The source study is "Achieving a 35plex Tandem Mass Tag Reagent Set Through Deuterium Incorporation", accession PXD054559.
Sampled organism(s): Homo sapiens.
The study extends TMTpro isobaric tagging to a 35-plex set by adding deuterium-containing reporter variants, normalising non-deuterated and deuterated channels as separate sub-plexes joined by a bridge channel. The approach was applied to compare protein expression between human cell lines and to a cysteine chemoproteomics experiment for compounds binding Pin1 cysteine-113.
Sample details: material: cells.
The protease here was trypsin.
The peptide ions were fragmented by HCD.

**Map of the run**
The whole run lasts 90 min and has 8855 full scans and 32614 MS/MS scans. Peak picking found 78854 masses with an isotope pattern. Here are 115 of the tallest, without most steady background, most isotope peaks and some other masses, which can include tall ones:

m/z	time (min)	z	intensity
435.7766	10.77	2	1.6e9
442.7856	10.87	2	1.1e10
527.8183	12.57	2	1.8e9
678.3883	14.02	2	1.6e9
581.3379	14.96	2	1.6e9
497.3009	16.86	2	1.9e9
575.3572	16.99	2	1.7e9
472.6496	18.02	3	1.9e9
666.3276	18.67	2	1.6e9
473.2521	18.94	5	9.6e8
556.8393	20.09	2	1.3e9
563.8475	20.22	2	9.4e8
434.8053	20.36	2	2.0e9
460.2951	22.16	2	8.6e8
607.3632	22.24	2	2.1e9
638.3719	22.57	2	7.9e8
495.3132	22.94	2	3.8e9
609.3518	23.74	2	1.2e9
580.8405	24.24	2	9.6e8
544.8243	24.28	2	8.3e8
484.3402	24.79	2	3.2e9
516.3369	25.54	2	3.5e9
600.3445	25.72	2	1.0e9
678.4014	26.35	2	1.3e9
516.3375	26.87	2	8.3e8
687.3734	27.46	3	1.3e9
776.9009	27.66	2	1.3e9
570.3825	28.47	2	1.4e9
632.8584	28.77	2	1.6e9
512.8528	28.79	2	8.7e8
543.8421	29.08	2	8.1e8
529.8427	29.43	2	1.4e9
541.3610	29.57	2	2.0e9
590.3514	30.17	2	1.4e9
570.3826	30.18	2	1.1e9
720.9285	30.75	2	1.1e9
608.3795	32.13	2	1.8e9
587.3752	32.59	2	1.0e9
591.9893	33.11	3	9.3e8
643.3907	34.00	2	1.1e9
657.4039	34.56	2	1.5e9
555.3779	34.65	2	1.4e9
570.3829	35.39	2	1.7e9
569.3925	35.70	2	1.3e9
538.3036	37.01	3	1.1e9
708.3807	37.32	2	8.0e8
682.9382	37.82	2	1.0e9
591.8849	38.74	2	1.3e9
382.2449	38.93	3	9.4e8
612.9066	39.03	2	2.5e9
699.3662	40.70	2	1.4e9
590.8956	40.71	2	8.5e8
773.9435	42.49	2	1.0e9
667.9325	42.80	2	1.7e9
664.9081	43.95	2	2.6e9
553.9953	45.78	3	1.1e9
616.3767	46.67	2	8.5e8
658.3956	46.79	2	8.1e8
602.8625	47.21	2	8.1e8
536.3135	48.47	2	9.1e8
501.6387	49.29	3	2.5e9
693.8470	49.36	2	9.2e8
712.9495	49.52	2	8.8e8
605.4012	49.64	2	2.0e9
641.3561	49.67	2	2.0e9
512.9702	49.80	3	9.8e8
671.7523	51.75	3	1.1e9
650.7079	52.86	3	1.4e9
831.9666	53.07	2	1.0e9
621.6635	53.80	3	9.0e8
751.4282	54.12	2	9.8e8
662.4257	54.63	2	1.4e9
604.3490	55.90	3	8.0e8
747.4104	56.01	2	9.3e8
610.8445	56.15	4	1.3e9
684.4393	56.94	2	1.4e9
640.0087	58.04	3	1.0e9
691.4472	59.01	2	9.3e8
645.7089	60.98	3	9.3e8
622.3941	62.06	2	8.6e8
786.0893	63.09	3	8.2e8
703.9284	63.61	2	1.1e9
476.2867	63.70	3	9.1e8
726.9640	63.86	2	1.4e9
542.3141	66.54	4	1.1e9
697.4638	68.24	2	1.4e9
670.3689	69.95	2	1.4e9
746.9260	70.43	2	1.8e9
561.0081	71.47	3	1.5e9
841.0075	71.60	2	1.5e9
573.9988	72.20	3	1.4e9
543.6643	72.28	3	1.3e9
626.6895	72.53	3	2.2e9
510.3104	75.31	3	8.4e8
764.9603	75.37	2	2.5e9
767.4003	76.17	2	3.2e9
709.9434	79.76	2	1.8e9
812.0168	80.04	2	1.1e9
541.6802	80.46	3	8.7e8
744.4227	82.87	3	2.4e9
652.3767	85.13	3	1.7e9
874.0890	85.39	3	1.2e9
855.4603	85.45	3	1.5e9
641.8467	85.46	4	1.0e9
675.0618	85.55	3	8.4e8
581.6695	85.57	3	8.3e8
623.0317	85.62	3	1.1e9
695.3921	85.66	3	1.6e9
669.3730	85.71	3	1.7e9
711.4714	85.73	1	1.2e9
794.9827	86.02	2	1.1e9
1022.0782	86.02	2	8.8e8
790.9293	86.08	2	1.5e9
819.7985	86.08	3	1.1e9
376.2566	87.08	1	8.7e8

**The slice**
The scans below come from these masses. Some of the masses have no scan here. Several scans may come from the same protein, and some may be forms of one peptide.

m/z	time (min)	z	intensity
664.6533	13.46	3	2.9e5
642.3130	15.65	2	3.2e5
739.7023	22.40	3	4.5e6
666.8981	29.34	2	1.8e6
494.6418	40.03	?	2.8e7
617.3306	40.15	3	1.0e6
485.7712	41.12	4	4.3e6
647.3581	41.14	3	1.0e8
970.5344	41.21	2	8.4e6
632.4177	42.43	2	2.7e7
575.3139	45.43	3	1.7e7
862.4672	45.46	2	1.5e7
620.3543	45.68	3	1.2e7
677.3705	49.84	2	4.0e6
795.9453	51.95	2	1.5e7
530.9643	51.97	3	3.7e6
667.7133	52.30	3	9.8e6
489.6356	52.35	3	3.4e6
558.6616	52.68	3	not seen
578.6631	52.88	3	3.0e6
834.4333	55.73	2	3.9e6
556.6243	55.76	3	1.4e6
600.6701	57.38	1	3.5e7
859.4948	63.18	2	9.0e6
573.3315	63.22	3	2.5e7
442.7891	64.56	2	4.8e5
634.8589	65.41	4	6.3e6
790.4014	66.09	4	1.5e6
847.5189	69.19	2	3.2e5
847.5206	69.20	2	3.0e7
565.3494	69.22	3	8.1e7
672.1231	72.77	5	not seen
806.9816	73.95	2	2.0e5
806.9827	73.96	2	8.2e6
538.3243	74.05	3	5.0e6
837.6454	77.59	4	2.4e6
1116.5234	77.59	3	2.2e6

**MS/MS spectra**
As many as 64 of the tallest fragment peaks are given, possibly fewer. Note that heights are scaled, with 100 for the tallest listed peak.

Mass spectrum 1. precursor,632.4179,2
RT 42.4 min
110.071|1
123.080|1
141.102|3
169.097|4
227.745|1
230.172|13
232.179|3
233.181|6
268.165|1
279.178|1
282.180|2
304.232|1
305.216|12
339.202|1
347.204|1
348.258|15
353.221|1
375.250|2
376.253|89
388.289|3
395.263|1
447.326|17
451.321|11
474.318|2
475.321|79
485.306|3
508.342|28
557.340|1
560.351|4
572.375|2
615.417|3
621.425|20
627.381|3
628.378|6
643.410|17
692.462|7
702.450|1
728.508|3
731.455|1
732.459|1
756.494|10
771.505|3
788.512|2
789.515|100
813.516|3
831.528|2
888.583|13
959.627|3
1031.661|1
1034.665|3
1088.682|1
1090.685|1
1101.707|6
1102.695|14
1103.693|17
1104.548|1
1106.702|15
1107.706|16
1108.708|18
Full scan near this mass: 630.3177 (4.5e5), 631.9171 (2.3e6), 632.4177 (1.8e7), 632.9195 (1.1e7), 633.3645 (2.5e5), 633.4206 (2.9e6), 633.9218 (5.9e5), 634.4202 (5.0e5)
Assigned peaks:
m/z 451.321: y1 +K(tmtpro)
m/z 508.342: y2 +G
m/z 621.425: y3 +L
m/z 692.462: y4 +A
m/z 789.515: y5 +P
m/z 395.263: y5(2+)
m/z 888.583: y6 +V
m/z 376.253: b1 +(tmtpro)-A
m/z 475.321: b2 +V
m/z 572.375: b3 +P
m/z 643.410: b4 +A
m/z 756.494: b5 +L
m/z 813.516: b6 +G
m/z 348.258: a1
m/z 447.326: a2
m/z 615.417: a4
m/z 141.102: PA-CO internal
m/z 169.097: PA internal
m/z 268.165: VPA internal
m/z 282.180: PAL internal
m/z 339.202: PALG internal
m/z 305.216: intact tag
Candidates, best first:
1) (tmtpro)-AVPALGK(tmtpro) (firm)
From: Nonsense-mediated mRNA decay factor SMG7 (SMG7, Q92540)

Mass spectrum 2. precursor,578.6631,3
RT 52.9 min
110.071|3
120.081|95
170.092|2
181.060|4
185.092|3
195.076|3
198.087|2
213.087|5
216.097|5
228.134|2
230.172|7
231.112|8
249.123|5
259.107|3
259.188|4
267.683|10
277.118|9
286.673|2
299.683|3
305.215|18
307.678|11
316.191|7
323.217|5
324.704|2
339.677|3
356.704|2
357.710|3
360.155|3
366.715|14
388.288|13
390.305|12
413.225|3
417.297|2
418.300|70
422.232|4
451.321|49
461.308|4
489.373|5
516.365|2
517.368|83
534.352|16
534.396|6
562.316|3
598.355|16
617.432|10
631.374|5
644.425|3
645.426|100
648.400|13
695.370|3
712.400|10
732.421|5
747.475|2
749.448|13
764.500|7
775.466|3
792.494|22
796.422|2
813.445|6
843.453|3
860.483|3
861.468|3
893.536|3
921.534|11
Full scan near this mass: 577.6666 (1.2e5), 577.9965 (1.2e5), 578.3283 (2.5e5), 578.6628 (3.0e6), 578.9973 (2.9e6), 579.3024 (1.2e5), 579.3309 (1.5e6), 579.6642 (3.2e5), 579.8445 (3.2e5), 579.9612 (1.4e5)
Assigned peaks:
m/z 451.321: y1 +K(tmtpro)
m/z 598.355: y2 +M(ox)
m/z 299.683: y2(2+)
m/z 712.400: y3 +N
m/z 356.704: y3(2+)
m/z 813.445: y4 +T
m/z 418.300: b1 +(tmtpro)-L
m/z 517.368: b2 +V
m/z 645.426: b3 +Q
m/z 792.494: b4 +F
m/z 921.534: b5 +E
m/z 267.683: y2-CH4SO(2+)
m/z 648.400: y3-CH4SO
m/z 695.370: y3-NH3
m/z 324.704: y3-CH4SO(2+)
m/z 749.448: y4-CH4SO
m/z 796.422: y4-NH3
m/z 775.466: b4-NH3
m/z 390.305: a1
m/z 489.373: a2
m/z 617.432: a3
m/z 764.500: a4
m/z 198.087: TN-H2O internal
m/z 216.097: TN internal
m/z 228.134: VQ internal
m/z 249.123: FE-CO internal
m/z 259.107: FE-H2O internal
m/z 277.118: FE internal
m/z 120.081: Imm-F
m/z 305.215: intact tag
Candidates, best first:
1) (tmtpro)-LVQFETNM(ox)K(tmtpro) (firm)
From: Mitochondrial amidoxime reducing component 2 (MTARC2, Q969Z3)

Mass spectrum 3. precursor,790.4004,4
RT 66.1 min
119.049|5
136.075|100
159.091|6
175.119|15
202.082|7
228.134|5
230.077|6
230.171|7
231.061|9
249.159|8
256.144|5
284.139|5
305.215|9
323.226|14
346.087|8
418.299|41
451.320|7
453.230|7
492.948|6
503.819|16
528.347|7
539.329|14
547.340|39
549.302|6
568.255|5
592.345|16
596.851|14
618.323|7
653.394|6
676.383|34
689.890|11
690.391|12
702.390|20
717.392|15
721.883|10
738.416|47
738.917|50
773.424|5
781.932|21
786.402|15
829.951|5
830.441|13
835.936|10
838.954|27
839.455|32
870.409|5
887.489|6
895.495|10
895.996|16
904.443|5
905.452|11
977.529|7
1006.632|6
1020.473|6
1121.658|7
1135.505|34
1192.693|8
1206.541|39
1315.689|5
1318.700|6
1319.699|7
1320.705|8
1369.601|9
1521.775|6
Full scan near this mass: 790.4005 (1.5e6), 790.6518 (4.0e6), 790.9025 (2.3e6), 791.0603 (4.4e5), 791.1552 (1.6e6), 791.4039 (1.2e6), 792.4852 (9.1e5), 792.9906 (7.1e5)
Assigned peaks:
m/z 175.119: y1 +R
m/z 1006.632: y6
m/z 503.819: y6(2+)
m/z 1121.658: y7 +D
m/z 1192.693: y8 +A
m/z 596.851: y8(2+)
m/z 689.890: y9(2+) +W
m/z 738.416: y10(2+) +P
m/z 781.932: y11(2+) +S
m/z 838.954: y12(2+) +N
m/z 895.495: y13(2+) +L
m/z 418.299: b1 +(tmtpro)-L
m/z 547.340: b2 +E
m/z 676.383: b3 +E
m/z 905.452: b5 +ND
m/z 1020.473: b6 +D
m/z 1135.505: b7 +D
m/z 1206.541: b8 +A
m/z 1369.601: b9 +Y
m/z 773.424: y11-NH3(2+)
m/z 829.951: y12-H2O(2+)
m/z 830.441: y12-NH3(2+)
m/z 202.082: NS internal
m/z 228.134: LN internal
m/z 230.077: ND internal
m/z 231.061: DD internal
m/z 256.144: PW-CO internal
m/z 284.139: PW internal
m/z 346.087: DDD internal
m/z 136.075: Imm-Y
m/z 159.091: Imm-W
m/z 305.215: intact tag
m/z 690.391: y9(2+)+i
m/z 738.917: y10(2+)+i
m/z 839.455: y12(2+)+i
m/z 895.996: y13(2+)+i
Candidates, best first:
1) (tmtpro)-LEENDDDAYLNSPWADNTALK(tmtpro)R (firm)
From: Cilia- and flagella-associated protein 298 (CFAP298, P57076)

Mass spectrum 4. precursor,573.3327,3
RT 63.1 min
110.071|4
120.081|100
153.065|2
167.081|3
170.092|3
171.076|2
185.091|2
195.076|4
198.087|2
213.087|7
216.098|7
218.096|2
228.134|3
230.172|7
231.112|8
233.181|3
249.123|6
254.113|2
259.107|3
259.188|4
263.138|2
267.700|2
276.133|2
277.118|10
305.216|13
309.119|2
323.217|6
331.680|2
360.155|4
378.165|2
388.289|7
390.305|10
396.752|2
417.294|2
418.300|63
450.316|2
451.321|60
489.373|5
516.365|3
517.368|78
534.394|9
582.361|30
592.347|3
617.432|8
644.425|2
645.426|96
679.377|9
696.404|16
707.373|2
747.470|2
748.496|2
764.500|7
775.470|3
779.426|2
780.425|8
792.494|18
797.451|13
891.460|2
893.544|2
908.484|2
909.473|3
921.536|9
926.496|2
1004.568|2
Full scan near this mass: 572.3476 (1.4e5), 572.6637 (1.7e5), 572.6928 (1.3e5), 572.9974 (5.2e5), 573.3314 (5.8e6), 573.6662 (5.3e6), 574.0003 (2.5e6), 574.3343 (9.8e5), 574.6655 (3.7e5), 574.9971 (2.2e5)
Against scan 2, the neutral mass is about 15.99 Da lighter. Recurring here: scan 2's b1, b2, b3, b4, b5 and y1. Moved by the same mass: scan 2's y2 to 582.361, y3 to 696.404, y4 to 797.451.
Assigned peaks:
m/z 451.321: y1 +K(tmtpro)
m/z 582.361: y2 +M
m/z 696.404: y3 +N
m/z 797.451: y4 +T
m/z 926.496: y5 +E
m/z 418.300: b1 +(tmtpro)-L
m/z 517.368: b2 +V
m/z 645.426: b3 +Q
m/z 792.494: b4 +F
m/z 921.536: b5 +E
m/z 679.377: y3-NH3
m/z 780.425: y4-NH3
m/z 908.484: y5-H2O
m/z 909.473: y5-NH3
m/z 775.470: b4-NH3
m/z 1004.568: b6-H2O
m/z 390.305: a1
m/z 489.373: a2
m/z 617.432: a3
m/z 764.500: a4
m/z 893.544: a5
m/z 198.087: TN-H2O internal
m/z 216.098: TN internal
m/z 228.134: VQ internal
m/z 249.123: FE-CO internal
m/z 259.107: FE-H2O internal
m/z 276.133: QF internal
m/z 277.118: FE internal
m/z 360.155: FET-H2O internal
m/z 378.165: FET internal
m/z 120.081: Imm-F
m/z 305.216: intact tag
Candidates, best first:
1) (tmtpro)-LVQFETNMK(tmtpro) (firm)
From: Mitochondrial amidoxime reducing component 2 (MTARC2, Q969Z3)

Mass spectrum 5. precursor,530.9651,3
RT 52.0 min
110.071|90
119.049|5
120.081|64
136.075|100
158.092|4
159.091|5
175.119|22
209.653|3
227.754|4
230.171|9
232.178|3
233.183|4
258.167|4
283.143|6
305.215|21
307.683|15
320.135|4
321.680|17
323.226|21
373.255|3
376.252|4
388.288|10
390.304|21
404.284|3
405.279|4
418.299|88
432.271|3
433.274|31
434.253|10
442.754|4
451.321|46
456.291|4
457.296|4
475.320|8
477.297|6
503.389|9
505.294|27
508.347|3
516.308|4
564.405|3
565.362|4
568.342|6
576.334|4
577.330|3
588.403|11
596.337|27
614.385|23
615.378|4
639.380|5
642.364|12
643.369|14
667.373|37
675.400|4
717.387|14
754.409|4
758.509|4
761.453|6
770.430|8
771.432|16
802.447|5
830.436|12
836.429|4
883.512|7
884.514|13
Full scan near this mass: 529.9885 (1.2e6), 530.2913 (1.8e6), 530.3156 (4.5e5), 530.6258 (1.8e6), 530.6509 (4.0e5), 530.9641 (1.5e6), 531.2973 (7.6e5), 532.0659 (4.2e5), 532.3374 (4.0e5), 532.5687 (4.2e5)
Assigned peaks:
m/z 451.321: y1 +K(tmtpro)
m/z 614.385: y2 +Y
m/z 761.453: y3 +F
m/z 433.274: b1 +(tmtpro)-Q
m/z 596.337: b2 +Y
m/z 667.373: b3 +A
m/z 830.436: b4 +Y
m/z 405.279: a1
m/z 568.342: a2
m/z 639.380: a3
m/z 802.447: a4
m/z 120.081: Imm-F
m/z 136.075: Imm-Y
m/z 305.215: intact tag
Candidates, best first:
1) (tmtpro)-QYAYFYK(tmtpro) (firm)
From: Actin-histidine N-methyltransferase (SETD3, Q86TU7)

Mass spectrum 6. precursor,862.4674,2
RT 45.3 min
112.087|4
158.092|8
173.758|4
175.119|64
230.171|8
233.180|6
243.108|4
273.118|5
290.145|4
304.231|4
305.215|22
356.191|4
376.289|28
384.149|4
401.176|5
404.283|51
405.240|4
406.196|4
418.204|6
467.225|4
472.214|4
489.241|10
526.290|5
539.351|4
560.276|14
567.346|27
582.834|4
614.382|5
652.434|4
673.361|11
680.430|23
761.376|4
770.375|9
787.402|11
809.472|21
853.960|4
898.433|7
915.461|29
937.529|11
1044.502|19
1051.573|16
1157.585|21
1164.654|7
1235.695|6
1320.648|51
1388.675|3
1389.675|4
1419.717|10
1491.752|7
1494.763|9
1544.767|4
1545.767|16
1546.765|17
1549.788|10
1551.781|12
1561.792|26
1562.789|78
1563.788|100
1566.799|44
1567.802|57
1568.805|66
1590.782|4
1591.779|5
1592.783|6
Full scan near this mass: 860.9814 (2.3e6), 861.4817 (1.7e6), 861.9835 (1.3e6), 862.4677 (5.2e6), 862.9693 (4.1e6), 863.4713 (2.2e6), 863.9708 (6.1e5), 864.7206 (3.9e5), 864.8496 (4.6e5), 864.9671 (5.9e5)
Assigned peaks:
m/z 175.119: y1 +R
m/z 290.145: y2 +D
m/z 418.204: y3 +Q
m/z 489.241: y4 +A
m/z 560.276: y5 +A
m/z 673.361: y6 +L
m/z 787.402: y7 +N
m/z 915.461: y8 +Q
m/z 1044.502: y9 +E
m/z 1157.585: y10 +L
m/z 1320.648: y11 +Y
m/z 404.283: b1 +(tmtpro)-V
m/z 567.346: b2 +Y
m/z 680.430: b3 +L
m/z 809.472: b4 +E
m/z 937.529: b5 +Q
m/z 1051.573: b6 +N
m/z 1164.654: b7 +L
m/z 1235.695: b8 +A
m/z 158.092: y1-NH3
m/z 273.118: y2-NH3
m/z 401.176: y3-NH3
m/z 472.214: y4-NH3
m/z 770.375: y7-NH3
m/z 898.433: y8-NH3
m/z 376.289: a1
m/z 539.351: a2
m/z 652.434: a3
m/z 853.960: parent-NH3(2+)
m/z 243.108: QN internal
m/z 356.191: QNL internal
m/z 406.196: YLE internal
m/z 112.087: Imm-R-NH3
m/z 305.215: intact tag
Candidates, best first:
1) (tmtpro)-VYLEQNLAAQDR (firm)
From: Tyrosine-protein phosphatase non-receptor type 23 (PTPN23, Q9H3S7)

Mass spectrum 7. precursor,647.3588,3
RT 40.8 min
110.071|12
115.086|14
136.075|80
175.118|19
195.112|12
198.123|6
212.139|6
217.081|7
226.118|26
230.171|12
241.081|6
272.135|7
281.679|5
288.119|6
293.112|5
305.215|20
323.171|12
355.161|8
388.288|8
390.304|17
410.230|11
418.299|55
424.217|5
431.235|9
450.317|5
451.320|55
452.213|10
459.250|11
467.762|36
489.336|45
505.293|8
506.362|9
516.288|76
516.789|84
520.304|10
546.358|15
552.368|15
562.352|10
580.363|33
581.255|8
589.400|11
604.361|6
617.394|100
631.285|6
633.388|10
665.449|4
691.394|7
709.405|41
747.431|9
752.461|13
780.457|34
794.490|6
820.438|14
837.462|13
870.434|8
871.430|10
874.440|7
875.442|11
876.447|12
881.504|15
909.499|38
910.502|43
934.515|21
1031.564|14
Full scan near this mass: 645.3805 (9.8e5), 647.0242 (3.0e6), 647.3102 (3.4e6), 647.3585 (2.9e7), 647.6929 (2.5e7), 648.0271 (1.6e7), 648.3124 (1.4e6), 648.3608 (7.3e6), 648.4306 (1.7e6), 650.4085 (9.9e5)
Assigned peaks:
m/z 451.320: y1 +K(tmtpro)
m/z 580.363: y2 +E
m/z 709.405: y3 +E
m/z 837.462: y4 +Q
m/z 934.515: y5 +P
m/z 467.762: y5(2+)
m/z 1031.564: y6 +P
m/z 516.288: y6(2+)
m/z 418.299: b1 +(tmtpro)-L
m/z 489.336: b2 +A
m/z 617.394: b3 +Q
m/z 780.457: b4 +Y
m/z 909.499: b5 +E
m/z 562.352: y2-H2O
m/z 281.679: y2-H2O(2+)
m/z 691.394: y3-H2O
m/z 820.438: y4-NH3
m/z 410.230: y4-H2O(2+)
m/z 459.250: y5-NH3(2+)
m/z 390.304: a1
m/z 589.400: a3
m/z 752.461: a4
m/z 881.504: a5
m/z 195.112: PP internal
m/z 198.123: PQ-CO internal
m/z 226.118: PQ internal
m/z 293.112: YE internal
m/z 323.171: PPQ internal
m/z 355.161: PQE internal
m/z 452.213: EPPQ internal
m/z 581.255: PPQEE internal
m/z 136.075: Imm-Y
m/z 305.215: intact tag
m/z 516.789: y6(2+)+i
m/z 910.502: b5+i
Candidates, best first:
1) (tmtpro)-LAQYEPPQEEK(tmtpro) (firm)
From: c-Myc-binding protein (MYCBP, Q99417)

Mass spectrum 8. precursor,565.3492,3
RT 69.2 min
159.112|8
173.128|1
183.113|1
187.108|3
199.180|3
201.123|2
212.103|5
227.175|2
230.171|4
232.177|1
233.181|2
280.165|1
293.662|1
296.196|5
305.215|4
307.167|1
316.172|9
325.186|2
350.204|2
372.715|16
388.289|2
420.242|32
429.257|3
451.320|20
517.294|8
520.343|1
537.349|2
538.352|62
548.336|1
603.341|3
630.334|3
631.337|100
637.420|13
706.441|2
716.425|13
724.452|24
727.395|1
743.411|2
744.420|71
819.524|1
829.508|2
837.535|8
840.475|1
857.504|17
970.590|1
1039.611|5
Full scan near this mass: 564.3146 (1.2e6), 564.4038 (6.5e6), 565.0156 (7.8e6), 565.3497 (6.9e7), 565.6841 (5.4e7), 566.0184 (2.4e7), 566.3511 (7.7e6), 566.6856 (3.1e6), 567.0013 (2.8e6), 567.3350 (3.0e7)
Assigned peaks:
m/z 451.320: y1 +K(tmtpro)
m/z 538.352: y2 +S
m/z 637.420: y3 +V
m/z 724.452: y4 +S
m/z 837.535: y5 +L
m/z 420.242: b1 +(tmtpro)-D
m/z 517.294: b2 +P
m/z 631.337: b3 +N
m/z 744.420: b4 +L
m/z 857.504: b5 +L
m/z 970.590: b6 +L
m/z 520.343: y2-H2O
m/z 706.441: y4-H2O
m/z 819.524: y5-H2O
m/z 727.395: b4-NH3
m/z 840.475: b5-NH3
m/z 1039.611: b7-H2O
m/z 603.341: a3
m/z 716.425: a4
m/z 829.508: a5
m/z 159.112: SV-CO internal
m/z 173.128: LS-CO internal
m/z 183.113: LS-H2O internal
m/z 187.108: SV internal
m/z 199.180: LL-CO internal
m/z 201.123: LS internal
m/z 212.103: PN internal
m/z 227.175: LL internal
m/z 325.186: PNL internal
m/z 305.215: intact tag
Candidates, best first:
1) (tmtpro)-DPNLLLSVSK(tmtpro) (firm)
From: Polycomb protein EED (EED, O75530)

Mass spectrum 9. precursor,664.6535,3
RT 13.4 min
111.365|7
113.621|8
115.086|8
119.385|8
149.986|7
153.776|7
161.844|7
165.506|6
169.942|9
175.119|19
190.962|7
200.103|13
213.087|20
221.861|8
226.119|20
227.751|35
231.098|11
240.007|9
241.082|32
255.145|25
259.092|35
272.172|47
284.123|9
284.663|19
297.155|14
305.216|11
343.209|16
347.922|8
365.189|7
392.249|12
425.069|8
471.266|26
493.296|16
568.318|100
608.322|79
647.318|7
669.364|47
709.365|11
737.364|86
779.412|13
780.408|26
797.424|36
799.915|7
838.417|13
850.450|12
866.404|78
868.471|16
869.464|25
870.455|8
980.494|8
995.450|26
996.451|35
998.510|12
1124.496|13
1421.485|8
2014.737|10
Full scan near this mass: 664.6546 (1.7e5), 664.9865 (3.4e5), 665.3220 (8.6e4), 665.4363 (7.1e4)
Assigned peaks:
m/z 175.119: y1 +R
m/z 272.172: y2 +P
m/z 343.209: y3 +A
m/z 471.266: y4 +Q
m/z 568.318: y5 +P
m/z 284.663: y5(2+)
m/z 669.364: y6 +T
m/z 797.424: y7 +Q
m/z 868.471: y8 +A
m/z 392.249: b1 +(tmtpro)-S
m/z 493.296: b2 +T
m/z 608.322: b3 +D
m/z 737.364: b4 +E
m/z 866.404: b5 +E
m/z 995.450: b6 +E
m/z 1124.496: b7 +E
m/z 255.145: y2-NH3
m/z 779.412: y7-H2O
m/z 780.408: y7-NH3
m/z 850.450: y8-H2O
m/z 709.365: a4
m/z 838.417: a5
m/z 200.103: AQ internal
m/z 226.119: PQ internal
m/z 231.098: EE-CO internal
m/z 241.082: EE-H2O internal
m/z 259.092: EE internal
m/z 297.155: PQA internal
m/z 305.216: intact tag
Candidates, best first:
1) (tmtpro)-STDEEEEAQTPQAPR (firm)
From: REST corepressor 3 (RCOR3, Q9P2K3)

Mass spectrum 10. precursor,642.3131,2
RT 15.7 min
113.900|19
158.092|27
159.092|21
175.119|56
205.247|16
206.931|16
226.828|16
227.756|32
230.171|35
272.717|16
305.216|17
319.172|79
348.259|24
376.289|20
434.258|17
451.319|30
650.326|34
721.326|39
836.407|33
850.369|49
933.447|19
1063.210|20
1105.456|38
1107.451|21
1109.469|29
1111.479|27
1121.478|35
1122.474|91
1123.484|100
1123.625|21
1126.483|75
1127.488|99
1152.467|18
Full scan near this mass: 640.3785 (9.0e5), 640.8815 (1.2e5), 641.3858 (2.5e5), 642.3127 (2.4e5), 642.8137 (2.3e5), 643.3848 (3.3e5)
Assigned peaks:
m/z 175.119: y1 +R
m/z 319.172: y3 +SG
m/z 721.326: y6 +SWE
m/z 850.369: y7 +E
m/z 434.258: b1 +(tmtpro)-E
m/z 650.326: b3 +ES
m/z 836.407: b4 +W
m/z 158.092: y1-NH3
m/z 159.092: Imm-W
m/z 305.216: intact tag
Candidates, best first:
1) (tmtpro)-EESWESGR (firm)
From: Putative RNA-binding protein Luc7-like 1 (LUC7L, Q9NQ29)

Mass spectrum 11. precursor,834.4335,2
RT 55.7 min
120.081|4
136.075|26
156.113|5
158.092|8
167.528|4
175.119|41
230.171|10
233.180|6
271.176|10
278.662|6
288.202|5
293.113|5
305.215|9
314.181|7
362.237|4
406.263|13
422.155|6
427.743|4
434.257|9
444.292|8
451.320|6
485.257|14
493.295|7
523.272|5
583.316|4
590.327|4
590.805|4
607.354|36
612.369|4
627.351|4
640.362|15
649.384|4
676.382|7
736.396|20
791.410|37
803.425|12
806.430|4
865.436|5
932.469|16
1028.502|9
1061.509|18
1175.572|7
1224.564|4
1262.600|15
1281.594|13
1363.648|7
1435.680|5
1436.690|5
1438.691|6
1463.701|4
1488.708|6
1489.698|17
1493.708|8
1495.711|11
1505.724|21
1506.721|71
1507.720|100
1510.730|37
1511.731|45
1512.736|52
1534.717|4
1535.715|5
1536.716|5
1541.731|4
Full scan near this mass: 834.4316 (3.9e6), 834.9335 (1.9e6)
Assigned peaks:
m/z 175.119: y1 +R
m/z 288.202: y2 +I
m/z 444.292: y4 +GV
m/z 607.354: y5 +Y
m/z 736.396: y6 +E
m/z 865.436: y7 +E
m/z 1028.502: y8 +Y
m/z 1175.572: y9 +F
m/z 1262.600: y10 +S
m/z 406.263: b1 +(tmtpro)-T
m/z 493.295: b2 +S
m/z 640.362: b3 +F
m/z 803.425: b4 +Y
m/z 932.469: b5 +E
m/z 1061.509: b6 +E
m/z 1224.564: b7 +Y
m/z 1281.594: b8 +G
m/z 158.092: y1-NH3
m/z 271.176: y2-NH3
m/z 590.327: y5-NH3
m/z 612.369: a3
m/z 422.155: YEE internal
m/z 120.081: Imm-F
m/z 136.075: Imm-Y
m/z 305.215: intact tag
Candidates, best first:
1) (tmtpro)-TSFYEEYGVIR (firm)
From: GDH/6PGL endoplasmic bifunctional protein (H6PD, O95479)

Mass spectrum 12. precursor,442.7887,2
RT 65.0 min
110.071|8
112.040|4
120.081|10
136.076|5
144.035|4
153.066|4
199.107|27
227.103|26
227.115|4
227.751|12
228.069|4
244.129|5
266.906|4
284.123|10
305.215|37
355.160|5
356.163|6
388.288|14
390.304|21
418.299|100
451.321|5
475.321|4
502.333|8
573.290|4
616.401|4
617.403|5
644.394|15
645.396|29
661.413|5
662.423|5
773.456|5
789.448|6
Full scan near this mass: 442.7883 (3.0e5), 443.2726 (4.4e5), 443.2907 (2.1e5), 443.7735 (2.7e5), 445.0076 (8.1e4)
Assigned peaks: nothing assigned
Candidates, best first: unassigned

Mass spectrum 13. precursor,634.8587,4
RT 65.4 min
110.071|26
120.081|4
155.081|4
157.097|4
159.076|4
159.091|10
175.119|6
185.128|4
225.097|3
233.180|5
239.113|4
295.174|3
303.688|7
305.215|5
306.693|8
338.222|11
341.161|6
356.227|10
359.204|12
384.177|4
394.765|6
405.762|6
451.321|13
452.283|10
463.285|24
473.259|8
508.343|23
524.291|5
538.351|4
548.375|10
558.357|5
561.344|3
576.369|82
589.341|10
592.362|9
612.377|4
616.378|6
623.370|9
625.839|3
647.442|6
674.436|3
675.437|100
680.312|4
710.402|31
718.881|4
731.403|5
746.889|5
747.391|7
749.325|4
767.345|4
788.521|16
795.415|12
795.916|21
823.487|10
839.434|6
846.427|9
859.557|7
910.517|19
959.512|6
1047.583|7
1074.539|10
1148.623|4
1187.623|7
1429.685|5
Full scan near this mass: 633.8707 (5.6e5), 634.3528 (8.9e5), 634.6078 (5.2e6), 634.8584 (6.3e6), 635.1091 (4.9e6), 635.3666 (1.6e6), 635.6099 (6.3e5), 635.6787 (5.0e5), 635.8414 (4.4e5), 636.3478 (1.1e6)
Assigned peaks:
m/z 451.321: y1 +K(tmtpro)
m/z 508.343: y2 +G
m/z 623.370: y3 +D
m/z 710.402: y4 +S
m/z 823.487: y5 +I
m/z 910.517: y6 +S
m/z 1047.583: y7 +H
m/z 524.291: y7(2+)
m/z 1148.623: y8 +T
m/z 746.889: y11(2+) +GWT
m/z 795.415: y12(2+) +P
m/z 463.285: b2 +(tmtpro)-GT
m/z 576.369: b3 +I
m/z 675.437: b4 +V
m/z 788.521: b5 +L
m/z 859.557: b6 +A
m/z 558.357: b3-H2O
m/z 548.375: a3
m/z 647.442: a4
m/z 155.081: PG internal
m/z 159.076: AS internal
m/z 185.128: LA internal
m/z 225.097: HS internal
m/z 239.113: TH internal
m/z 341.161: PGW internal
m/z 680.312: PGWTTH internal
m/z 110.071: Imm-H
m/z 159.091: Imm-W
m/z 305.215: intact tag
m/z 747.391: y11(2+)+i
m/z 795.916: y12(2+)+i
Candidates, best first:
1) (tmtpro)-GTIVLASPGWTTHSISDGK(tmtpro) selected as M+1 (firm)
From: Prostaglandin reductase 1 (PTGR1, Q14914)

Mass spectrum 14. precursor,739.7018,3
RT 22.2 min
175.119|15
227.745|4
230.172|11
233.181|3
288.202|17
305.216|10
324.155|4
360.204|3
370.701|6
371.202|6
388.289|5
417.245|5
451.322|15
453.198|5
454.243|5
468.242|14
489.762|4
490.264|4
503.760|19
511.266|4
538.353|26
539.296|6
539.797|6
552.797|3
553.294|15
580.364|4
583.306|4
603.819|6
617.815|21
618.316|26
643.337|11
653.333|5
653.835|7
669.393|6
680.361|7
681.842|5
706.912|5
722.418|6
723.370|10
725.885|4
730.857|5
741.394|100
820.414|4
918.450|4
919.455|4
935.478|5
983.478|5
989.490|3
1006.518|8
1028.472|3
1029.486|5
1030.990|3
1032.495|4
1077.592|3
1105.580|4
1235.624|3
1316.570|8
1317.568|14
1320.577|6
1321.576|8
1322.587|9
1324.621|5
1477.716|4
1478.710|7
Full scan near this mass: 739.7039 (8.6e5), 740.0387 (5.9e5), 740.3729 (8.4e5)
Assigned peaks:
m/z 175.119: y1 +R
m/z 288.202: y2 +L
m/z 417.245: y3 +E
m/z 643.337: y5 +PE
m/z 370.701: y6(2+) +P
m/z 983.478: y9 +AGD
m/z 360.204: b3(2+) +(tmtpro)-REE
m/z 935.478: b5 +SE
m/z 468.242: b5(2+)
m/z 1006.518: b6 +A
m/z 503.760: b6(2+)
m/z 1105.580: b7 +V
m/z 553.294: b7(2+)
m/z 617.815: b8(2+) +E
m/z 653.333: b9(2+) +A
m/z 681.842: b10(2+) +G
m/z 1477.716: b11 +D
m/z 723.370: y6-NH3
m/z 918.450: b5-NH3
m/z 989.490: b6-NH3
m/z 1077.592: a7
m/z 324.155: PPE internal
m/z 453.198: PPEE internal
m/z 305.216: intact tag
m/z 618.316: b8(2+)+i
m/z 653.835: b9(2+)+i
m/z 919.455: b5-NH3+i
m/z 1478.710: b11+i
Candidates, best first:
1) (tmtpro)-REESEAVEAGDPPEELR (firm)
From: Tyrosine-protein phosphatase non-receptor type 23 (PTPN23, Q9H3S7)

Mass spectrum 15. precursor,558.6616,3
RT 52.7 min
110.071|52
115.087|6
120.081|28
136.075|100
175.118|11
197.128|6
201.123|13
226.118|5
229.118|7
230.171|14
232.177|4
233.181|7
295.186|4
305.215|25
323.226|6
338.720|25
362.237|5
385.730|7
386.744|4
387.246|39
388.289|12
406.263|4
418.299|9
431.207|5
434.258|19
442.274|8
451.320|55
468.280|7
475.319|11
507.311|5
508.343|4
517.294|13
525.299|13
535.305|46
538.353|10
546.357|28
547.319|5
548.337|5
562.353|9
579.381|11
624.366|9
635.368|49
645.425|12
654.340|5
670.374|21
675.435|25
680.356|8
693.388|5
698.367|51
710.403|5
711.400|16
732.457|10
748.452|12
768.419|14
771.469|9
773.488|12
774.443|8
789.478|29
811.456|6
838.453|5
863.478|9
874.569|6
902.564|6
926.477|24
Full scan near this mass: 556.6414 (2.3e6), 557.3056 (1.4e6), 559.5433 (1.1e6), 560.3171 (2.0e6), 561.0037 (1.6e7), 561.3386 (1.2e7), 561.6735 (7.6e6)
Assigned peaks: nothing assigned
Candidates, best first: unassigned

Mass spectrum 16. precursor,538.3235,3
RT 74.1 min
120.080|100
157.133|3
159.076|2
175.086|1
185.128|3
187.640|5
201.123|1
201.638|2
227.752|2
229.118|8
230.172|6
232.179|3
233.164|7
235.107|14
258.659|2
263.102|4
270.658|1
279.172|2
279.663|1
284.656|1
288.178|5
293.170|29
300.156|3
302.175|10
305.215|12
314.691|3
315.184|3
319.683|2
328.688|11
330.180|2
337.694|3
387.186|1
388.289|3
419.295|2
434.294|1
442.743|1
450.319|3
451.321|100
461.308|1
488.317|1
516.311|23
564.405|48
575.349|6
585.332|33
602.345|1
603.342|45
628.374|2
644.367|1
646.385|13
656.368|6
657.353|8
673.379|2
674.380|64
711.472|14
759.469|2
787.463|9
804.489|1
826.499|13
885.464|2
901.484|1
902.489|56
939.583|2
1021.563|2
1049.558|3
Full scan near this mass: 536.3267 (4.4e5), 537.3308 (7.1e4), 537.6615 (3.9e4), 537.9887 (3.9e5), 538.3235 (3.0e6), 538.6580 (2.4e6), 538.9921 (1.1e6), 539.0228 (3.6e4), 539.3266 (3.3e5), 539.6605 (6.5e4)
Assigned peaks:
m/z 451.321: y1 +K(tmtpro)
m/z 564.405: y2 +L
m/z 711.472: y3 +F
m/z 826.499: y4 +D
m/z 939.583: y5 +L
m/z 516.311: b2 +(tmtpro)-PN
m/z 603.342: b3 +S
m/z 674.380: b4 +A
m/z 787.463: b5 +L
m/z 902.489: b6 +D
m/z 1049.558: b7 +F
m/z 434.294: y1-NH3
m/z 585.332: b3-H2O
m/z 656.368: b4-H2O
m/z 657.353: b4-NH3
m/z 885.464: b6-NH3
m/z 488.317: a2
m/z 575.349: a3
m/z 646.385: a4
m/z 759.469: a5
m/z 1021.563: a7
m/z 157.133: AL-CO internal
m/z 159.076: SA internal
m/z 185.128: AL internal
m/z 201.123: LD-CO internal
m/z 229.118: LD internal
m/z 235.107: DF-CO internal
m/z 263.102: DF internal
m/z 300.156: ALD internal
m/z 387.186: SALD internal
m/z 120.080: Imm-F
m/z 305.215: intact tag
Candidates, best first:
1) (tmtpro)-PNSALDFLK(tmtpro) (firm)
From: c-Myc-binding protein (MYCBP, Q99417)

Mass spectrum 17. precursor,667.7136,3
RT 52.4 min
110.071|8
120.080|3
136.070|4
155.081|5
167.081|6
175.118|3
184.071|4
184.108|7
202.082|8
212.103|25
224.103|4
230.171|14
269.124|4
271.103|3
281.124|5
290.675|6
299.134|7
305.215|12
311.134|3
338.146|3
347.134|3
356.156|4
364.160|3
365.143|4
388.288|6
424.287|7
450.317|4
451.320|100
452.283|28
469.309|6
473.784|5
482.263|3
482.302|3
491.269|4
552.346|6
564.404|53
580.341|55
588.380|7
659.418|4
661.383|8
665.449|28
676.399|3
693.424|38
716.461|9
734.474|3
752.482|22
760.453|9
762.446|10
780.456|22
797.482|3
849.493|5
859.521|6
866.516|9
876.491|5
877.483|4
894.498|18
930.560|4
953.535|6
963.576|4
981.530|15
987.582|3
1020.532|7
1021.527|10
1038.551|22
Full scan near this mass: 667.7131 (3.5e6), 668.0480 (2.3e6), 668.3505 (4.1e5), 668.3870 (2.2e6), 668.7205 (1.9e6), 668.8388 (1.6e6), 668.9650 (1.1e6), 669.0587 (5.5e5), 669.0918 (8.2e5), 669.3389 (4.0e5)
Assigned peaks:
m/z 451.320: y1 +K(tmtpro)
m/z 564.404: y2 +I
m/z 665.449: y3 +T
m/z 752.482: y4 +S
m/z 866.516: y5 +N
m/z 963.576: y6 +P
m/z 452.283: b1 +(tmtpro)-F
m/z 580.341: b2 +Q
m/z 693.424: b3 +L
m/z 780.456: b4 +S
m/z 894.498: b5 +N
m/z 981.530: b6 +S
m/z 1038.551: b7 +G
m/z 734.474: y4-H2O
m/z 849.493: y5-NH3
m/z 473.784: y6-NH3(2+)
m/z 676.399: b3-NH3
m/z 762.446: b4-H2O
m/z 876.491: b5-H2O
m/z 1020.532: b7-H2O
m/z 1021.527: b7-NH3
m/z 424.287: a1
m/z 552.346: a2
m/z 953.535: a6
m/z 155.081: GP internal
m/z 184.071: SN-H2O internal
m/z 184.108: PN-CO internal
m/z 202.082: SN internal
m/z 212.103: PN internal
m/z 269.124: GPN internal
m/z 281.124: PNS-H2O internal
m/z 299.134: PNS internal
m/z 356.156: NSGP internal
m/z 120.080: Imm-F
m/z 305.215: intact tag
Candidates, best first:
1) (tmtpro)-FQLSNSGPNSTIK(tmtpro) (firm)
From: Extended synaptotagmin-2 (ESYT2, A0FGR8)

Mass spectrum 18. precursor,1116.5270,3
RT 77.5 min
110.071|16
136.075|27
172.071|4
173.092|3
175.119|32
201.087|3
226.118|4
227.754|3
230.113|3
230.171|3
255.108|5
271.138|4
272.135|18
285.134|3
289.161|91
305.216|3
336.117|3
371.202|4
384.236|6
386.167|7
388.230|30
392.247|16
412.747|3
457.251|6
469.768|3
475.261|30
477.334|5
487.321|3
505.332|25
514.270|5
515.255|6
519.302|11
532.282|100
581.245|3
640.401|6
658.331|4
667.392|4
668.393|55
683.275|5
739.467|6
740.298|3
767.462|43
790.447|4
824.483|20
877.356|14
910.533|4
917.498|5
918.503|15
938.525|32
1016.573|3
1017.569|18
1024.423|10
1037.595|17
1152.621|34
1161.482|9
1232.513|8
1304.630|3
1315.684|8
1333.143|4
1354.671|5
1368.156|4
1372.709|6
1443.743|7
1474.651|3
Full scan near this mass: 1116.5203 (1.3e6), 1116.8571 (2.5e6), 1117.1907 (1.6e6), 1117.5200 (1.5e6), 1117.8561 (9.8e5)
Assigned peaks:
m/z 175.119: y1 +R
m/z 289.161: y2 +N
m/z 388.230: y3 +V
m/z 475.261: y4 +S
m/z 532.282: y5 +G
m/z 683.275: y6 +C(triox)
m/z 740.298: y7 +G
m/z 877.356: y8 +H
m/z 1024.423: y9 +F
m/z 1161.482: y10 +H
m/z 581.245: y10(2+)
m/z 1232.513: y11 +A
m/z 1474.651: y13 +LE
m/z 392.247: b1 +(tmtpro)-S
m/z 505.332: b2 +I
m/z 668.393: b3 +Y
m/z 767.462: b4 +V
m/z 824.483: b5 +G
m/z 938.525: b6 +N
m/z 1037.595: b7 +V
m/z 1152.621: b8 +D
m/z 1315.684: b9 +Y
m/z 1372.709: b10 +G
m/z 1443.743: b11 +A
m/z 1304.630: b21(2+)
m/z 1333.143: b22(2+) +G
m/z 272.135: y2-NH3
m/z 371.202: y3-NH3
m/z 457.251: y4-H2O
m/z 514.270: y5-H2O
m/z 515.255: y5-NH3
m/z 487.321: b2-H2O
m/z 477.334: a2
m/z 640.401: a3
m/z 739.467: a4
m/z 910.533: a6
m/z 172.071: GN internal
m/z 173.092: AT internal
m/z 201.087: AE internal
m/z 230.113: GAT internal
m/z 271.138: VGN internal
m/z 285.134: HF internal
m/z 336.117: DYG internal
m/z 386.167: GNVD internal
m/z 110.071: Imm-H
m/z 136.075: Imm-Y
m/z 305.216: intact tag
Candidates, best first:
1) (tmtpro)-SIYVGNVDYGATAEELEAHFHGC(triox)GSVNR (good)
From: Polyadenylate-binding protein 2 (PABPN1, Q86U42) (or a close relative)

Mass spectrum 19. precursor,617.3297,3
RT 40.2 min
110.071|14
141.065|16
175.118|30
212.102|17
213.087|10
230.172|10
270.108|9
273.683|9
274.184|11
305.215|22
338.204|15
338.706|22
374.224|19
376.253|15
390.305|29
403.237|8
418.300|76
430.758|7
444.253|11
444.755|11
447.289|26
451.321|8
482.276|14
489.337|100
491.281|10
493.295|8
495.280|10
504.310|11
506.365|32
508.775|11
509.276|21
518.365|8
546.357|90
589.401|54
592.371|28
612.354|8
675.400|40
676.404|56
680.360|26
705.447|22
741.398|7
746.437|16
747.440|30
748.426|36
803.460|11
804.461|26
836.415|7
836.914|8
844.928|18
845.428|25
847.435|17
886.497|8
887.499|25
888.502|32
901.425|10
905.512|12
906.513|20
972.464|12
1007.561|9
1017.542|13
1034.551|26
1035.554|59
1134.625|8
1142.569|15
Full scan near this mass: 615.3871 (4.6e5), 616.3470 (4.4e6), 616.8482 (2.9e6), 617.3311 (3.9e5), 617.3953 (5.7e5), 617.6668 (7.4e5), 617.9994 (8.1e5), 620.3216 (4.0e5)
Assigned peaks: nothing assigned
Candidates, best first: no reliable match

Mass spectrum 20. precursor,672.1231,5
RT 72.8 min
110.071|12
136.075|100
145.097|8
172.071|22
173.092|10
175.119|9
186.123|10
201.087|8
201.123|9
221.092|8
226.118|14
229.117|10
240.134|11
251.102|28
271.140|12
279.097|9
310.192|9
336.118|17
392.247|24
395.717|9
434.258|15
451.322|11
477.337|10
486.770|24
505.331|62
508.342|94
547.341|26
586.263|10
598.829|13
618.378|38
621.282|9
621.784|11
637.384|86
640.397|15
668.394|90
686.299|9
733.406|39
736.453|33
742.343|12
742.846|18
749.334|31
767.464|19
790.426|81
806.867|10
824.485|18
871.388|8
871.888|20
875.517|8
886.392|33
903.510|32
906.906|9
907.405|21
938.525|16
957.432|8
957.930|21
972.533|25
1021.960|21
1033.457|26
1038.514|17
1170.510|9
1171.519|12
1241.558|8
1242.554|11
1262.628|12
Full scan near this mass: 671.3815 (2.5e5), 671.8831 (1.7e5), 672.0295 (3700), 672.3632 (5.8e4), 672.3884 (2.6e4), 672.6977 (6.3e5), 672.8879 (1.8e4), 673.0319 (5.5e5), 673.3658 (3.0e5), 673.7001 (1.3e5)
Compared with scan 18, this peptide measures about 9.02 Da heavier. The peaks in common include scan 18's b1, b2, b3, b4, b5, b6 and y1. Shifted by that mass: that scan's y7 to 749.334, y8 to 886.392, y9 to 1033.457, y10 to 1170.510, y11 to 1241.558.
Assigned peaks:
m/z 175.119: y1 +R
m/z 749.334: y7
m/z 886.392: y8 +H
m/z 1033.457: y9 +F
m/z 1170.510: y10 +H
m/z 1241.558: y11 +A
m/z 621.282: y11(2+)
m/z 742.343: y13(2+) +LE
m/z 806.867: y14(2+) +E
m/z 871.388: y15(2+) +E
m/z 906.906: y16(2+) +A
m/z 957.432: y17(2+) +T
m/z 392.247: b1 +(tmtpro)-S
m/z 505.331: b2 +I
m/z 668.394: b3 +Y
m/z 767.464: b4 +V
m/z 824.485: b5 +G
m/z 938.525: b6 +N
m/z 477.337: a2
m/z 640.397: a3
m/z 271.140: VGN internal
m/z 336.118: DYG internal
m/z 110.071: Imm-H
m/z 136.075: Imm-Y
m/z 621.784: y11(2+)+i
m/z 742.846: y13(2+)+i
m/z 1171.519: y10+i
m/z 1242.554: y11+i
Candidates, best first:
1) (tmtpro)-SIYVGNVDYGATAEELEAHFHGC(cam)GSVNR (firm)
From: Polyadenylate-binding protein 2 (PABPN1, Q86U42) (or a close relative)

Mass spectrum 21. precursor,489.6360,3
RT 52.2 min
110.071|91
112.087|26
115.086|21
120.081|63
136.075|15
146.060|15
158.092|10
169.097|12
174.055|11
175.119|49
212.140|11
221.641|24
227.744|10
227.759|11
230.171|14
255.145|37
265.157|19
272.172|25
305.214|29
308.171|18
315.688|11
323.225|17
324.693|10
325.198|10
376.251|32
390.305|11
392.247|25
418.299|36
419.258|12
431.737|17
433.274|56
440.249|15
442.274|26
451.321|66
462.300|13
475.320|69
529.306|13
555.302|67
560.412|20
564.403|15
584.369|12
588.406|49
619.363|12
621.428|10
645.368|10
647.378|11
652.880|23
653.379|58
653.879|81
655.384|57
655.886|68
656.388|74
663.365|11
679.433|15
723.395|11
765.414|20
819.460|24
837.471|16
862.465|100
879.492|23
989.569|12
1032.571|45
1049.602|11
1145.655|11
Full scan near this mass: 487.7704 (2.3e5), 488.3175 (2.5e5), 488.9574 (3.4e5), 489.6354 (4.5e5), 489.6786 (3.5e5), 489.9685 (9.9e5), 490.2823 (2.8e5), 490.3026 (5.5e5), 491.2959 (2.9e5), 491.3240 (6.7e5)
Assigned peaks:
m/z 175.119: y1 +R
m/z 272.172: y2 +P
m/z 555.302: y4 +PW
m/z 879.492: y7 +PAR
m/z 440.249: y7(2+)
m/z 1049.602: y9 +GL
m/z 418.299: b1 +(tmtpro)-L
m/z 475.320: b2 +G
m/z 588.406: b3 +L
m/z 158.092: y1-NH3
m/z 255.145: y2-NH3
m/z 765.414: y6-NH3
m/z 862.465: y7-NH3
m/z 431.737: y7-NH3(2+)
m/z 1032.571: y9-NH3
m/z 390.305: a1
m/z 560.412: a3
m/z 325.198: PAR internal
m/z 112.087: Imm-R-NH3
m/z 305.214: intact tag
Candidates, best first:
1) (tmtpro)-LGLPARPWPR (firm)
From: Mitochondrial amidoxime reducing component 2 (MTARC2, Q969Z3)

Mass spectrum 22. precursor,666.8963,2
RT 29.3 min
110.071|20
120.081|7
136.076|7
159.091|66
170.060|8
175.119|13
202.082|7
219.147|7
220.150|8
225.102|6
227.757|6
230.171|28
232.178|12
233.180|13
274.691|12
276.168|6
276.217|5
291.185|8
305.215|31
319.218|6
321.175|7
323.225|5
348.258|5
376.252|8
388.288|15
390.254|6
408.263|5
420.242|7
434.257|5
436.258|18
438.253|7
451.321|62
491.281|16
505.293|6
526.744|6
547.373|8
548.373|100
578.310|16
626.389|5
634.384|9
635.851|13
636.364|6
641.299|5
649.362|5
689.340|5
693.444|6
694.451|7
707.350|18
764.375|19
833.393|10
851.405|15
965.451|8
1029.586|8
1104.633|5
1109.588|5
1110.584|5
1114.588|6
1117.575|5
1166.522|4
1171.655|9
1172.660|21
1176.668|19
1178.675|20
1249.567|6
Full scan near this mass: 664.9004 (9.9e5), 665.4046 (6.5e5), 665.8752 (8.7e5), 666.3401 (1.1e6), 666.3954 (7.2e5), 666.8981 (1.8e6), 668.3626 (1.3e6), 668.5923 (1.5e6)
Assigned peaks: nothing assigned
Candidates, best first: no peptide assigned

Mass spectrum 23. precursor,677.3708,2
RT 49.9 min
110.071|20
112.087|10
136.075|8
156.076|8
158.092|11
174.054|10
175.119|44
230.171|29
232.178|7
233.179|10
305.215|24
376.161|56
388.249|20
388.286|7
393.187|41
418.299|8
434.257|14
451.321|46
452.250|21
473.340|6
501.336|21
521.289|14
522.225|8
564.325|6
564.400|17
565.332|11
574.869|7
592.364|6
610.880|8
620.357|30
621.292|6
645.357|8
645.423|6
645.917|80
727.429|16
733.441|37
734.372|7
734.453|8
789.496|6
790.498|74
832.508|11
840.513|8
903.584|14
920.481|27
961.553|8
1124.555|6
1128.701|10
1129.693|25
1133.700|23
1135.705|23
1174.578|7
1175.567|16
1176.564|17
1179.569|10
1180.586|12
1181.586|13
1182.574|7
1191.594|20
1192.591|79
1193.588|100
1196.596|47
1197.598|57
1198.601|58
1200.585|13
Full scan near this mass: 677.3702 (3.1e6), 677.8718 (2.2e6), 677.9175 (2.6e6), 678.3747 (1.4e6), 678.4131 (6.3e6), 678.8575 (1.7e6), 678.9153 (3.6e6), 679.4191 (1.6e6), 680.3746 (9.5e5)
Assigned peaks:
m/z 175.119: y1 +R
m/z 393.187: y2 +W(diox)
m/z 522.225: y3 +E
m/z 621.292: y4 +V
m/z 734.372: y5 +L
m/z 920.481: y7 +SV
m/z 434.257: b1 +(tmtpro)-E
m/z 521.289: b2 +S
m/z 620.357: b3 +V
m/z 733.441: b4 +L
m/z 832.508: b5 +V
m/z 961.553: b6 +E
m/z 158.092: y1-NH3
m/z 376.161: y2-NH3
m/z 592.364: a3
m/z 112.087: Imm-R-NH3
m/z 305.215: intact tag
Candidates, best first:
1) (tmtpro)-ESVLVEW(diox)R (good)
From: WD repeat-containing protein 75 (WDR75, Q8IWA0)

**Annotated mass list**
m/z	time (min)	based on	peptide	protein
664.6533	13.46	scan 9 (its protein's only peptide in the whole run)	(tmtpro)-STDEEEEAQTPQAPR	RCOR3 (rests on one peptide)
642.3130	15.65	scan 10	(tmtpro)-EESWESGR	LUC7L
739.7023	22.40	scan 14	(tmtpro)-REESEAVEAGDPPEELR	PTPN23
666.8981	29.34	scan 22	unassigned	-
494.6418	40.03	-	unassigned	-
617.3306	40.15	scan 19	unassigned	-
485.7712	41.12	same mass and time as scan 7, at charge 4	(tmtpro)-LAQYEPPQEEK(tmtpro)	MYCBP
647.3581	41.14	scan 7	(tmtpro)-LAQYEPPQEEK(tmtpro)	MYCBP
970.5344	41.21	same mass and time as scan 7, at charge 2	(tmtpro)-LAQYEPPQEEK(tmtpro)	MYCBP
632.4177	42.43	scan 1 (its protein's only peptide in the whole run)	(tmtpro)-AVPALGK(tmtpro)	SMG7 (rests on one peptide)
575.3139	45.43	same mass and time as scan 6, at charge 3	(tmtpro)-VYLEQNLAAQDR	PTPN23
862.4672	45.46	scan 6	(tmtpro)-VYLEQNLAAQDR	PTPN23
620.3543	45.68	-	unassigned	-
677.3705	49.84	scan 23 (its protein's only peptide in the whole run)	(tmtpro)-ESVLVEW(diox)R	WDR75 (rests on one peptide)
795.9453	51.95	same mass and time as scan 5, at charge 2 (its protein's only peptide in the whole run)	(tmtpro)-QYAYFYK(tmtpro)	SETD3 (rests on one peptide)
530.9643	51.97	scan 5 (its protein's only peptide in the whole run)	(tmtpro)-QYAYFYK(tmtpro)	SETD3 (rests on one peptide)
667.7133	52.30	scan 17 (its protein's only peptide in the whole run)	(tmtpro)-FQLSNSGPNSTIK(tmtpro)	ESYT2 (rests on one peptide)
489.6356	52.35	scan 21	(tmtpro)-LGLPARPWPR	MTARC2
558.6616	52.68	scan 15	unassigned	-
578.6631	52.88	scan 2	(tmtpro)-LVQFETNM(ox)K(tmtpro)	MTARC2
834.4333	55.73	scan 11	(tmtpro)-TSFYEEYGVIR	H6PD
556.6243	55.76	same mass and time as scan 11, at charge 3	(tmtpro)-TSFYEEYGVIR	H6PD
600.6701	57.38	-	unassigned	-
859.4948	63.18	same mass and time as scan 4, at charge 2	(tmtpro)-LVQFETNMK(tmtpro)	MTARC2
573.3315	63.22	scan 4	(tmtpro)-LVQFETNMK(tmtpro)	MTARC2
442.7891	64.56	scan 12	unassigned	-
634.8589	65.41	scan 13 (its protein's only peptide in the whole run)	(tmtpro)-GTIVLASPGWTTHSISDGK(tmtpro) selected as M+1	PTGR1 (rests on one peptide)
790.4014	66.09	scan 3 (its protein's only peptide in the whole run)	(tmtpro)-LEENDDDAYLNSPWADNTALK(tmtpro)R	CFAP298 (rests on one peptide)
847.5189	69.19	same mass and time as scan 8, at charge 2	(tmtpro)-DPNLLLSVSK(tmtpro)	EED
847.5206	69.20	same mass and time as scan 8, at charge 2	(tmtpro)-DPNLLLSVSK(tmtpro)	EED
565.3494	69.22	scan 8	(tmtpro)-DPNLLLSVSK(tmtpro)	EED
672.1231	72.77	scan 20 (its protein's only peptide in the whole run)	(tmtpro)-SIYVGNVDYGATAEELEAHFHGC(cam)GSVNR	PABPN1 (or a close relative) (rests on one peptide)
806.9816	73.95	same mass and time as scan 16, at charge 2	(tmtpro)-PNSALDFLK(tmtpro)	MYCBP
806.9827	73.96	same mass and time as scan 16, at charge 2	(tmtpro)-PNSALDFLK(tmtpro)	MYCBP
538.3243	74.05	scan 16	(tmtpro)-PNSALDFLK(tmtpro)	MYCBP
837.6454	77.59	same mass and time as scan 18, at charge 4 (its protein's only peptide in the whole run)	(tmtpro)-SIYVGNVDYGATAEELEAHFHGC(triox)GSVNR	PABPN1 (or a close relative) (rests on one peptide)
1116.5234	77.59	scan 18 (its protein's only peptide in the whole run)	(tmtpro)-SIYVGNVDYGATAEELEAHFHGC(triox)GSVNR	PABPN1 (or a close relative) (rests on one peptide)

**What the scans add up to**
- Scans 2, 4 and 21: 2 peptides of Mitochondrial amidoxime reducing component 2 (MTARC2, Q969Z3). These scans cover residues 12-21 and 179-187 of its 335 residues.
- Scans 6 and 14: 2 peptides of Tyrosine-protein phosphatase non-receptor type 23 (PTPN23, Q9H3S7). These scans cover residues 614-625 and 730-746 of its 1636 residues.
- Scans 7 and 16: 2 peptides of c-Myc-binding protein (MYCBP, Q99417). These scans cover residues 41-49 and 90-100 of its 103 residues.